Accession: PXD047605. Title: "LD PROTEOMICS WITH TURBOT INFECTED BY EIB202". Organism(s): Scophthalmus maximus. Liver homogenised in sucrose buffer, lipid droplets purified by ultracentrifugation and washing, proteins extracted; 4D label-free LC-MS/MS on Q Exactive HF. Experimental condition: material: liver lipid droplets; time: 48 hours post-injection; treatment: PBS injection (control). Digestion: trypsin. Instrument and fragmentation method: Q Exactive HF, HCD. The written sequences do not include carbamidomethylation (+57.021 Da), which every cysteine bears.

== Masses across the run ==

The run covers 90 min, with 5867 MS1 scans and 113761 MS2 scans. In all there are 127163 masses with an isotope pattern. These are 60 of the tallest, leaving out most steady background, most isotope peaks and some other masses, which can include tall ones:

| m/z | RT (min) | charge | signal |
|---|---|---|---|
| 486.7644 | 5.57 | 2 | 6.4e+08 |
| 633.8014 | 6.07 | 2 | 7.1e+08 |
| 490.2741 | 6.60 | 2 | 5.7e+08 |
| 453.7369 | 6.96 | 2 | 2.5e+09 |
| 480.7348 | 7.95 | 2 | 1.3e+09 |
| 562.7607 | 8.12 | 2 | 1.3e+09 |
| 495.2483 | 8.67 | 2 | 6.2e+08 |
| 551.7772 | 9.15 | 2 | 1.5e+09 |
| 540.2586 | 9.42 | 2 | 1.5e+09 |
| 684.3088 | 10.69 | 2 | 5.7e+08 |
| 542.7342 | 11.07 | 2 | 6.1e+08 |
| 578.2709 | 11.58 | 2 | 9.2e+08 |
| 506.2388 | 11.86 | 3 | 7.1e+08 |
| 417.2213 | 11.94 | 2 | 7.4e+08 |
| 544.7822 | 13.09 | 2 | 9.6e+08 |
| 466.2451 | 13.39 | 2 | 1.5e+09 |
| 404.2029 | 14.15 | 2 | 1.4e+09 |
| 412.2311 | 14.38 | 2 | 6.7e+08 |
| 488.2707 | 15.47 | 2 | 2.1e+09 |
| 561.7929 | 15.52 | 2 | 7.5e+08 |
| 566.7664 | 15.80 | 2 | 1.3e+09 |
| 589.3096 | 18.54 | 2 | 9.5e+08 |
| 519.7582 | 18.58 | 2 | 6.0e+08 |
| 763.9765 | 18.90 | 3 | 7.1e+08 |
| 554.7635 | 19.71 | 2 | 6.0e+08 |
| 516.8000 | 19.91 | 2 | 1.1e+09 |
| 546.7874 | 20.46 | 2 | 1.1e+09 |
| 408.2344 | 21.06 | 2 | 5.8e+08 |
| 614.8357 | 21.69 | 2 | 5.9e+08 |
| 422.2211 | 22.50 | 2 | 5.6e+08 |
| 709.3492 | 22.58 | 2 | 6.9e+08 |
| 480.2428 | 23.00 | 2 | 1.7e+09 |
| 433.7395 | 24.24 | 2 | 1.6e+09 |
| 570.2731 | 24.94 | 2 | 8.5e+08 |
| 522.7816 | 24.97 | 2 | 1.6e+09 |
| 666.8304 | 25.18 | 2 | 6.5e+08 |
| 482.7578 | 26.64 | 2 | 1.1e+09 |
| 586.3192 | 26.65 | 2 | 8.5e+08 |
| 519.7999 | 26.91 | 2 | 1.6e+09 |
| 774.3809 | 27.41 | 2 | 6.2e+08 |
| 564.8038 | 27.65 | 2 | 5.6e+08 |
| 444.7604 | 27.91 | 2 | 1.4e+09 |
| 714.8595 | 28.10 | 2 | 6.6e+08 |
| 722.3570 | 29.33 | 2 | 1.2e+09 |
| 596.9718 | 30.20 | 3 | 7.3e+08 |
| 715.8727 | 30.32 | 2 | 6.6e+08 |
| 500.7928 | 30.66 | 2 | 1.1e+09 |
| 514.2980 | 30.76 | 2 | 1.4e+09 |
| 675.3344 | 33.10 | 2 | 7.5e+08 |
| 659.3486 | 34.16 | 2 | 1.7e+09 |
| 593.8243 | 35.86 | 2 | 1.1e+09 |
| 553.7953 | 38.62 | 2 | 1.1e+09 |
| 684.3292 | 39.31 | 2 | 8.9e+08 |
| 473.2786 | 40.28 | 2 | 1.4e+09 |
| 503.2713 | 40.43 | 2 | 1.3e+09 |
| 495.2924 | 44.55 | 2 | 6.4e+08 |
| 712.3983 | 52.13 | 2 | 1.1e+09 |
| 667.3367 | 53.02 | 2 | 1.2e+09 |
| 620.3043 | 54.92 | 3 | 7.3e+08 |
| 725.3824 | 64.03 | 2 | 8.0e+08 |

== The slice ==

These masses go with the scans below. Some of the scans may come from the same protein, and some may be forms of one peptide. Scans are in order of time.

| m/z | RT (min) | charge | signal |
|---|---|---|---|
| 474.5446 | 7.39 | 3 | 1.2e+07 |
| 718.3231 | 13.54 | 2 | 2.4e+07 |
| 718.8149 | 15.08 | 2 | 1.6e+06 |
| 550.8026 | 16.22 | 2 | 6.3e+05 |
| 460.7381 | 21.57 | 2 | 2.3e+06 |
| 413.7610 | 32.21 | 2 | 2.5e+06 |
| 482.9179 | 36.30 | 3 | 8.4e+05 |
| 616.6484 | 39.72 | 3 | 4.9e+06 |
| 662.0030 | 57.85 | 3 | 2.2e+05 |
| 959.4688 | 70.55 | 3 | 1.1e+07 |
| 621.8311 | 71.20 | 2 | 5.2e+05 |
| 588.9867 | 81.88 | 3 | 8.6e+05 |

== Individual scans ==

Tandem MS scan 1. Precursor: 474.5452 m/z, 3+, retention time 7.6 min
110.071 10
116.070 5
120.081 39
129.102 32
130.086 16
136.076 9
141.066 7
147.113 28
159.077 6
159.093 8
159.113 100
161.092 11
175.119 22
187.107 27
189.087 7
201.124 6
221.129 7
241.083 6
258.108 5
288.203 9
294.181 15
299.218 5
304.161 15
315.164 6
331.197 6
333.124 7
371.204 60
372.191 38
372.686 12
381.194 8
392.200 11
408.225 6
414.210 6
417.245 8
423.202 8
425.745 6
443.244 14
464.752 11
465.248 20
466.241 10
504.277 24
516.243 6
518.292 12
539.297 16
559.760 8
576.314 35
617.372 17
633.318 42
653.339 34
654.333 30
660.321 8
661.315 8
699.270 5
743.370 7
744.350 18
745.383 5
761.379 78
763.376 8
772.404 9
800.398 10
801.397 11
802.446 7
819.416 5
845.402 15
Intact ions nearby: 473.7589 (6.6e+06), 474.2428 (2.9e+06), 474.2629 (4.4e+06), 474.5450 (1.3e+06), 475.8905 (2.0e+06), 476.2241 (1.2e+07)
Peptide: TSDSWGQGHYGAR (90%)
Fragment annotation: 110.071 H immonium | 136.076 Y immonium | 159.093 W immonium | 161.092 a2 | 175.119 y1 | 189.087 b2 | 423.202 y8++ | 466.241 y4 | 516.243 y9++ | 559.760 y10++ | 660.321 y6 | 845.402 y8

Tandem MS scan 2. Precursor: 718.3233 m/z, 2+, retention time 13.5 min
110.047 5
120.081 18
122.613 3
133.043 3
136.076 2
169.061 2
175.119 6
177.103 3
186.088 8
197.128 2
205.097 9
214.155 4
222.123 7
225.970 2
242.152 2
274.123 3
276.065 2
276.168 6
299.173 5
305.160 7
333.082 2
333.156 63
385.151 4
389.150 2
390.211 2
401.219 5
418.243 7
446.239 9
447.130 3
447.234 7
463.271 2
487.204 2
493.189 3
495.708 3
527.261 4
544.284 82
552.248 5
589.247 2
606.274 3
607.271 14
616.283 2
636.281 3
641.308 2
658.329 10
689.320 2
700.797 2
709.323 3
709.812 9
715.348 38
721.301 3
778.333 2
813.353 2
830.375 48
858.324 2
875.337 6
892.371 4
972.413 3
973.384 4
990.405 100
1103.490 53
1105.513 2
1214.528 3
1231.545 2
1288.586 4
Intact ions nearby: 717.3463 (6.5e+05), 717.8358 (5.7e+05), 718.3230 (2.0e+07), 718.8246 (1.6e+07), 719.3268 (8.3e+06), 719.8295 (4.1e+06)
Peptide: FGQLCDGNPGNTR (99%)
Fragment annotation: 120.081 F immonium | 133.043 C(cam) immonium | 175.119 y1 | 177.103 a2 | 186.088 int. GQ | 205.097 b2 | 214.155 int. QL-CO | 242.152 int. QL | 274.123 int. LC | 276.065 int. CD | 276.168 y2 | 299.173 int. GQL | 305.160 a3 | 333.156 b3 | 389.150 int. LCD | 390.211 y3 | 418.243 a4 | 446.239 b4 | 447.130 int. CDGN | 447.234 y4 | 495.708 y9++ | 527.261 y5-NH3 | 544.284 y5 | 552.248 y10++ | 589.247 b5-NH3 | 606.274 b5 | 607.271 y11-H2O++ | 616.283 y11++ | 636.281 y12-NH3++ | 641.308 y6-NH3 | 658.329 y6 | 709.323 p-H2O++ | 709.812 p-NH3++ | 715.348 y7 | 721.301 b6 | 778.333 b7 | 813.353 y8-NH3 | 830.375 y8 | 875.337 b8-NH3 | 892.371 b8 | 972.413 y9-H2O | 973.384 y9-NH3 | 990.405 y9 | 1103.490 y10 | 1214.528 y11-NH3 | 1231.545 y11 | 1288.586 y12

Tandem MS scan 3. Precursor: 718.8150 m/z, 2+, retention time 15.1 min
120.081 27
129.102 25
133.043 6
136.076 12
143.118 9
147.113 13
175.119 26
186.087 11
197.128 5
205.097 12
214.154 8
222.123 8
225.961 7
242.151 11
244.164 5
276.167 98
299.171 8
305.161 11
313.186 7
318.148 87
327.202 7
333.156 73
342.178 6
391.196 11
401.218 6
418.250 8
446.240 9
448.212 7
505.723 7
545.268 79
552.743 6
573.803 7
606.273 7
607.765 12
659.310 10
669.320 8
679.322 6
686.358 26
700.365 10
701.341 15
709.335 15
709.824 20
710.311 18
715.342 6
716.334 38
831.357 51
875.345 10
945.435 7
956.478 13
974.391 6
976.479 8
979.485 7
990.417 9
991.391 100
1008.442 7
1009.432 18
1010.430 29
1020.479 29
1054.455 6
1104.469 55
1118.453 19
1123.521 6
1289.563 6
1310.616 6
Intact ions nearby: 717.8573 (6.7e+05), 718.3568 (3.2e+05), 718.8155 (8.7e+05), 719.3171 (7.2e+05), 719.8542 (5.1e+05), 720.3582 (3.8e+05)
Relative to scan 2, this peptide measures about 0.98 Da heavier. Recurring here: that scan's b2, b3, b4, b5, y1 and y2. Moved by the same mass: scan 2's y3 to 391.196, y4 to 448.212, y5 to 545.268, y6 to 659.310, y7 to 716.334.
Peptide: FGQLCDGNPGN[Deamidated]TR (99%)
Fragment annotation: 120.081 F immonium | 133.043 C(cam) immonium | 175.119 y1 | 186.087 int. GQ | 205.097 b2 | 214.154 int. QL-CO | 242.151 int. QL | 276.167 y2 | 299.171 int. GQL | 305.161 a3 | 333.156 b3 | 391.196 y3 | 446.240 b4 | 448.212 y4 | 545.268 y5 | 552.743 y10++ | 606.273 b5 | 607.765 y11-H2O++ | 659.310 y6 | 710.311 p-NH3++ | 716.334 y7 | 831.357 y8 | 875.345 b8-NH3 | 991.391 y9 | 1104.469 y10 | 1289.563 y12

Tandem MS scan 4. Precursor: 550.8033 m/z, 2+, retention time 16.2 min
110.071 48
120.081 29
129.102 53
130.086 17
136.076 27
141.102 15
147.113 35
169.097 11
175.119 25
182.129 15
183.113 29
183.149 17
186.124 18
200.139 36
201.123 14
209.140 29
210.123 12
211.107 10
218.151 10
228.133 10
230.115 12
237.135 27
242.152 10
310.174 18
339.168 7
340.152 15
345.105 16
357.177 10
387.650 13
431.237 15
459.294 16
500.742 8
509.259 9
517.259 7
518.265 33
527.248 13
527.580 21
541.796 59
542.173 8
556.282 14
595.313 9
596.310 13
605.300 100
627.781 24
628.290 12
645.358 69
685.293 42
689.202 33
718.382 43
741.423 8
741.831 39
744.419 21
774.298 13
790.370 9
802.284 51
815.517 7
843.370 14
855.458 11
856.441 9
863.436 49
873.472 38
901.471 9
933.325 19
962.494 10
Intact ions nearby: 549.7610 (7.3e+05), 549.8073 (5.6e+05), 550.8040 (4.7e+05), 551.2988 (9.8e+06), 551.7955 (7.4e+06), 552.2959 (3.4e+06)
Peptide: QVEVGELQAK (99%)
Fragment annotation: 129.102 y1-H2O | 130.086 y1-NH3 | 147.113 y1 | 200.139 a2 | 201.123 y2-NH3 | 210.123 b2-H2O | 211.107 b2-NH3 | 218.151 y2 | 228.133 b2 | 339.168 b3-H2O | 340.152 b3-NH3 | 357.177 b3 | 459.294 y4 | 541.796 p-H2O++ | 645.358 y6 | 744.419 y7 | 855.458 y8-H2O | 856.441 y8-NH3 | 873.472 y8
Another precursor seems to contribute: DCHEM[Oxidation]LMISSGQAR/3 at m/z 550.90, with 175.119 y1 | 431.237 y4 | 518.265 y5 | 605.300 y6 | 689.202 b5 | 718.382 y7 | 802.284 b6 | 933.325 b7

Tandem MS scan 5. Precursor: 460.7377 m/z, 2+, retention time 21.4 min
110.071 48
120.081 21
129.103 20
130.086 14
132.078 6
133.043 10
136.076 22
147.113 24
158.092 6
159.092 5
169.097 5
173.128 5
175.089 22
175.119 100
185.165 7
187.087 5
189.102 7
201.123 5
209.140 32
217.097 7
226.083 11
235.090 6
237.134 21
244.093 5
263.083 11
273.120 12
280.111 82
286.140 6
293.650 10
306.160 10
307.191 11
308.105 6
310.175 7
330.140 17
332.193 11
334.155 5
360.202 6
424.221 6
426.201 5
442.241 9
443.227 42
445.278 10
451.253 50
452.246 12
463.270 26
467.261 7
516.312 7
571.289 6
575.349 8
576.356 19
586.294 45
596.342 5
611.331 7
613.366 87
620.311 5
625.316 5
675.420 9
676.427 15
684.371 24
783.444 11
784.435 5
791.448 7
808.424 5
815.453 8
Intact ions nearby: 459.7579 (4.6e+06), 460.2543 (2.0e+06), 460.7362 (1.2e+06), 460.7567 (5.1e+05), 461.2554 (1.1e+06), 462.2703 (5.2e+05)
Peptide: CFPALGQK (99%)
Fragment annotation: 120.081 F immonium | 129.103 y1-H2O | 130.086 y1-NH3 | 133.043 a1 | 147.113 y1 | 280.111 a2 | 307.191 y6++ | 308.105 b2 | 332.193 y3 | 445.278 y4 | 467.261 int. PALGQ | 516.312 y5 | 596.342 y6-NH3 | 613.366 y6

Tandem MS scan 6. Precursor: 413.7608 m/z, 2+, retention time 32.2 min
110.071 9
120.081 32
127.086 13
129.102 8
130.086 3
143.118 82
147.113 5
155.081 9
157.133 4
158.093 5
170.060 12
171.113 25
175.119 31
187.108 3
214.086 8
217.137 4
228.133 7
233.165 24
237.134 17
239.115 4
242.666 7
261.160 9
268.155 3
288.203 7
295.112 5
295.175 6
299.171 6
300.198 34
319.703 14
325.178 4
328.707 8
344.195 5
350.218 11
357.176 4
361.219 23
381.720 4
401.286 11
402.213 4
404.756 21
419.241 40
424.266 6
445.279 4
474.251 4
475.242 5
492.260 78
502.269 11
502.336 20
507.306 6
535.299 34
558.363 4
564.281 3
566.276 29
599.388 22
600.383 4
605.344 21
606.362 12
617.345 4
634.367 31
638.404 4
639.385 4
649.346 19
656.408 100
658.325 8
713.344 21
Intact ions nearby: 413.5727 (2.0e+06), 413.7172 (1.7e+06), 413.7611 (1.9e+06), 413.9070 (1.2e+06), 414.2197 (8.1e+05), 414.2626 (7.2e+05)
Peptide: GLGPTLLR (99%)
Fragment annotation: 127.086 int. GP-CO | 143.118 a2 | 155.081 int. GP | 158.093 y1-NH3 | 171.113 b2 | 175.119 y1 | 228.133 b3 | 242.666 y4-H2O++ | 288.203 y2 | 300.198 y5++ | 319.703 y6-H2O++ | 328.707 y6++ | 401.286 y3 | 404.756 p-H2O++ | 502.336 y4 | 599.388 y5 | 638.404 y6-H2O | 639.385 y6-NH3 | 656.408 y6

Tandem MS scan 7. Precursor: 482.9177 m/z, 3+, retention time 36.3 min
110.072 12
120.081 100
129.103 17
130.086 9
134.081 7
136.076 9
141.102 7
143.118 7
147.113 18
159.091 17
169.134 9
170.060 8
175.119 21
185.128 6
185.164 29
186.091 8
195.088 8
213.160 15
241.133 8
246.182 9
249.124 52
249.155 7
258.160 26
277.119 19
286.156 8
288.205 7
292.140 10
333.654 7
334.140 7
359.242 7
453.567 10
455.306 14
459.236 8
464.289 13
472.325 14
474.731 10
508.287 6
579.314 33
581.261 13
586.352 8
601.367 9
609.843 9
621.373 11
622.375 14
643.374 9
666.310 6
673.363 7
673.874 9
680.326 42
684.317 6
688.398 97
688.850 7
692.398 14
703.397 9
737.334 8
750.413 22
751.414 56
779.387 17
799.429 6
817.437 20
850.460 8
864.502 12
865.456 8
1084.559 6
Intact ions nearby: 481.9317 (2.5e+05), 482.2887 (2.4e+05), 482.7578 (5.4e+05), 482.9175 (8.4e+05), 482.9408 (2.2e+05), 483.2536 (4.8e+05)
Peptide: APGHFSGTLDAFVK (99%)
Fragment annotation: 110.072 H immonium | 120.081 F immonium | 129.103 y1-H2O | 130.086 y1-NH3 | 141.102 a2 | 147.113 y1 | 246.182 y2 | 292.140 int. PGH | 334.140 int. DAF | 459.236 y13+++ | 464.289 y4 | 579.314 y5 | 692.398 y6 | 737.334 b8-H2O | 850.460 y8 | 1084.559 y10
Another precursor seems to contribute: FESELAIR/2 at m/z 482.76, with 175.119 y1 | 277.119 b2 | 288.205 y2 | 359.242 y3 | 472.325 y4 | 601.367 y5 | 688.398 y6 | 817.437 y7

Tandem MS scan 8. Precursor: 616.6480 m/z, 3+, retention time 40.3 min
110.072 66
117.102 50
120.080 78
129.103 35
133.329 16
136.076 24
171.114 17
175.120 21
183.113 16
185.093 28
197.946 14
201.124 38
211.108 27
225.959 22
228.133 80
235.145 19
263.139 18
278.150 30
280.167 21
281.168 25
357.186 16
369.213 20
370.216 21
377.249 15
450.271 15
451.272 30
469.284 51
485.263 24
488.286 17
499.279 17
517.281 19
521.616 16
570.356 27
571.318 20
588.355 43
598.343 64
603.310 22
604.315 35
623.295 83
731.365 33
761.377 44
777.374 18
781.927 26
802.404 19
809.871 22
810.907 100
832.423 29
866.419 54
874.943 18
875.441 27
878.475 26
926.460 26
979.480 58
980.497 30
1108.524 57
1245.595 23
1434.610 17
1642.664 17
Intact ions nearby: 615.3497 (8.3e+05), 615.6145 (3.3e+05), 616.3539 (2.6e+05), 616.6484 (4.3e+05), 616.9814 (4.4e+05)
Peptide: VQVYLHEFTQDELAR (99%)
Fragment annotation: 110.072 H immonium | 120.080 F immonium | 136.076 Y immonium | 175.120 y1 | 211.108 b2-NH3 | 228.133 b2 | 235.145 int. VY-CO | 263.139 int. VY | 357.186 y6-H2O++ | 488.286 y4 | 603.310 y5 | 623.295 y10++ | 731.365 y6 | 761.377 y12++ | 802.404 y13-NH3++ | 810.907 y13++ | 832.423 y7 | 866.419 y14-NH3++ | 874.943 y14++ | 875.441 y14++ 13C | 979.480 y8 | 1108.524 y9 | 1245.595 y10

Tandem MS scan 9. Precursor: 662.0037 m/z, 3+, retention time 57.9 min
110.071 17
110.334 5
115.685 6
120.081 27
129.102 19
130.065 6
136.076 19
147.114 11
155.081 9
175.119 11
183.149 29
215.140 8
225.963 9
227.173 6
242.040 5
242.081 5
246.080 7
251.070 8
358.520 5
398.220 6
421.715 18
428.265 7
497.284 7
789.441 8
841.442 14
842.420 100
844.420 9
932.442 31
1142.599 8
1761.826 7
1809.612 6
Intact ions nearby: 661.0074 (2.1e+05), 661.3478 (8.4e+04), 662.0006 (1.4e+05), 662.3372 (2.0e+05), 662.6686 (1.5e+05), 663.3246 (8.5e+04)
Peptide: FLHVFAGCPIPGMEPVGR (90%)
Fragment annotation: 110.071 H immonium | 120.081 F immonium | 155.081 int. PG | 175.119 y1 | 398.220 b3 | 421.715 y8++ | 428.265 y4 | 497.284 b4 | 842.420 y8 | 932.442 b8 | 1142.599 b10

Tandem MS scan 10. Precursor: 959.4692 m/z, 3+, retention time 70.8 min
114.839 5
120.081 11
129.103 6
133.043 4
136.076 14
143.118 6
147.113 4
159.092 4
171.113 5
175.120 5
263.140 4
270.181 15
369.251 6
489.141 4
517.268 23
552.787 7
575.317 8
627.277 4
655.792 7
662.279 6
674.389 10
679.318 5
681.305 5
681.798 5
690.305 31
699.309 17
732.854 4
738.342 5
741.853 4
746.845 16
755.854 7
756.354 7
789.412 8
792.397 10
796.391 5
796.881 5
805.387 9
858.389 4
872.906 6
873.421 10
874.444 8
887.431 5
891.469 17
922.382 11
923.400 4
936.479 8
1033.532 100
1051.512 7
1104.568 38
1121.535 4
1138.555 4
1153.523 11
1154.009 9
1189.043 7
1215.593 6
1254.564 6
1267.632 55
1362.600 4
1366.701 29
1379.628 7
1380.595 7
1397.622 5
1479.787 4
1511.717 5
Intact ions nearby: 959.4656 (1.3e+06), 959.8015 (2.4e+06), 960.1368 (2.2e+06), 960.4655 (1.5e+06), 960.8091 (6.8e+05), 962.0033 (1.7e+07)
Peptide: QHQGLDIVCSDGSIVYAPFDVTLEGR (99%)
Fragment annotation: 120.081 F immonium | 133.043 C(cam) immonium | 136.076 Y immonium | 143.118 int. GL-CO | 171.113 int. GL | 175.120 y1 | 263.140 int. VY | 517.268 y9++ | 552.787 y10++ | 575.317 y5 | 627.277 b11++ | 655.792 b12++ | 674.389 y6 | 679.318 b6 | 690.305 b13-H2O++ | 699.309 b13++ | 746.845 b14-H2O++ | 755.854 b14++ | 756.354 b14++ 13C | 789.412 y7 | 792.397 b7 | 796.391 b15-H2O++ | 796.881 b15-NH3++ | 805.387 b15++ | 874.444 b8-NH3 | 891.469 b8 | 936.479 y8 | 1033.532 y9 | 1051.512 b9 | 1104.568 y10 | 1267.632 y11 | 1366.701 y12 | 1380.595 b13-NH3 | 1397.622 b13 | 1479.787 y13

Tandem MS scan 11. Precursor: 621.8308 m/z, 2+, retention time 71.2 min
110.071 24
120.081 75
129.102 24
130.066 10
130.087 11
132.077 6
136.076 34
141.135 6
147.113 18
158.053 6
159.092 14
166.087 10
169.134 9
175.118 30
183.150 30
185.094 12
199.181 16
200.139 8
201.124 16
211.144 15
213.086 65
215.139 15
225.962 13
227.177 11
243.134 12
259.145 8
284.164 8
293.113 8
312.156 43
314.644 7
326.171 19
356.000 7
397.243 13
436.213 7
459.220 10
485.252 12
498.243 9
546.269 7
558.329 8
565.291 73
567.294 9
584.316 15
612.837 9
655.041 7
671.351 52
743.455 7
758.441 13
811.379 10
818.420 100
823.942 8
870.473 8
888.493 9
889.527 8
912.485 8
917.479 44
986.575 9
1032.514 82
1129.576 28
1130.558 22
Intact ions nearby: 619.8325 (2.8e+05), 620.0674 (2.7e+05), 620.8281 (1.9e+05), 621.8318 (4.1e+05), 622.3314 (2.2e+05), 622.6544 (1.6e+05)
Peptide: LPDVFSVYFR (99%)
Fragment annotation: 120.081 F immonium | 136.076 Y immonium | 175.118 y1 | 183.150 a2 | 185.094 int. PD-CO | 211.144 b2 | 213.086 int. PD | 312.156 int. PDV | 326.171 b3 | 459.220 int. PDVF | 485.252 y3 | 565.291 y9++ | 567.294 y4-NH3 | 584.316 y4 | 671.351 y5 | 818.420 y6 | 917.479 y7 | 1032.514 y8 | 1129.576 y9

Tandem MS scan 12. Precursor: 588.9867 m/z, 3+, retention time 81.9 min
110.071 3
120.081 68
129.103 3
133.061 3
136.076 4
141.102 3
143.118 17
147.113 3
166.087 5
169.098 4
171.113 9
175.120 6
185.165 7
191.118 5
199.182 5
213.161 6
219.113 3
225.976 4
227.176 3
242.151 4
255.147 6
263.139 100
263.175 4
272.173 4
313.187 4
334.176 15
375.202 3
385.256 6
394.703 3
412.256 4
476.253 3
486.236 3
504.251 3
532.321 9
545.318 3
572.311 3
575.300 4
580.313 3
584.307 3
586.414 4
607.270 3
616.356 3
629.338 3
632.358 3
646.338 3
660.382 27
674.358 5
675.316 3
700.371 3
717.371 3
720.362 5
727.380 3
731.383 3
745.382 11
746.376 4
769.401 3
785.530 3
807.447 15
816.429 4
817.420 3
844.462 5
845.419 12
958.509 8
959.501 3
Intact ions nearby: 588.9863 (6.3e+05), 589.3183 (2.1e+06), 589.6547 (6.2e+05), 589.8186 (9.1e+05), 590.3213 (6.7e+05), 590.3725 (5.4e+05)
Peptide: IVAQDGFGGLFAGFLPR (99%)
Fragment annotation: 120.081 F immonium | 175.120 y1 | 185.165 a2 | 213.161 b2 | 255.147 y2-NH3 | 272.173 y2 | 375.202 int. FGGL | 385.256 y3 | 412.256 b4 | 532.321 y4 | 572.311 y5-NH3 | 584.307 b6 | 660.382 y6 | 731.383 b7 | 807.447 y7 | 817.420 y16-H2O++ | 845.419 b9 | 958.509 b10

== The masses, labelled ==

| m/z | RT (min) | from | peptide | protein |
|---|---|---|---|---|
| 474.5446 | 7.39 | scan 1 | TSDSWGQGHYGAR | Chemotaxin-like protein (A0A2U9CQK8) |
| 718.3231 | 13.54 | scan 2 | FGQLCDGNPGNTR | Chemotaxin-like protein (A0A2U9CQK8) |
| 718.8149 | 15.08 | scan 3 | FGQLCDGNPGN[Deamidated]TR | Chemotaxin-like protein (A0A2U9CQK8) |
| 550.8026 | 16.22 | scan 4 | QVEVGELQAK | slc25a40 |
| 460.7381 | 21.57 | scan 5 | CFPALGQK | Choline transporter-like protein (A0A6A4SKG3) |
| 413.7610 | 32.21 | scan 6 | GLGPTLLR | slc25a40 |
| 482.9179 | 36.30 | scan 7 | APGHFSGTLDAFVK | slc25a40 |
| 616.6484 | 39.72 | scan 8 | VQVYLHEFTQDELAR | Cullin-1 (A0A8D3A6X8) |
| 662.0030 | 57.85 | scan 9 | FLHVFAGCPIPGMEPVGR | E3 ubiquitin-protein ligase (A0A2U9B5H2) |
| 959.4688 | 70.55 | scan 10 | QHQGLDIVCSDGSIVYAPFDVTLEGR | Chemotaxin-like protein (A0A2U9CQK8) |
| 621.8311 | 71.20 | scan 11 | LPDVFSVYFR | E3 ubiquitin-protein ligase (A0A2U9B5H2) |
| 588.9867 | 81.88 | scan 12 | IVAQDGFGGLFAGFLPR | slc25a40 |

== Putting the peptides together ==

- Scans 1, 2, 3 and 10: 3 peptides of Chemotaxin-like protein (SMAX5B_007218, A0A2U9CQK8). These scans cover residues 33-45, 47-59 and 64-89 of its 165 residues.
- Scans 4, 6, 7 and 12: 4 peptides of Solute carrier family 25 member 40 (slc25a40, A0A8D3B6S0). These scans cover residues 106-119, 224-231, 290-299 and 316-332 of its 370 residues.
- Scans 9 and 11: 2 peptides of E3 ubiquitin-protein ligase (SMAX5B_010186, A0A2U9B5H2). These scans cover residues 984-993 and 1260-1277 of its 2058 residues.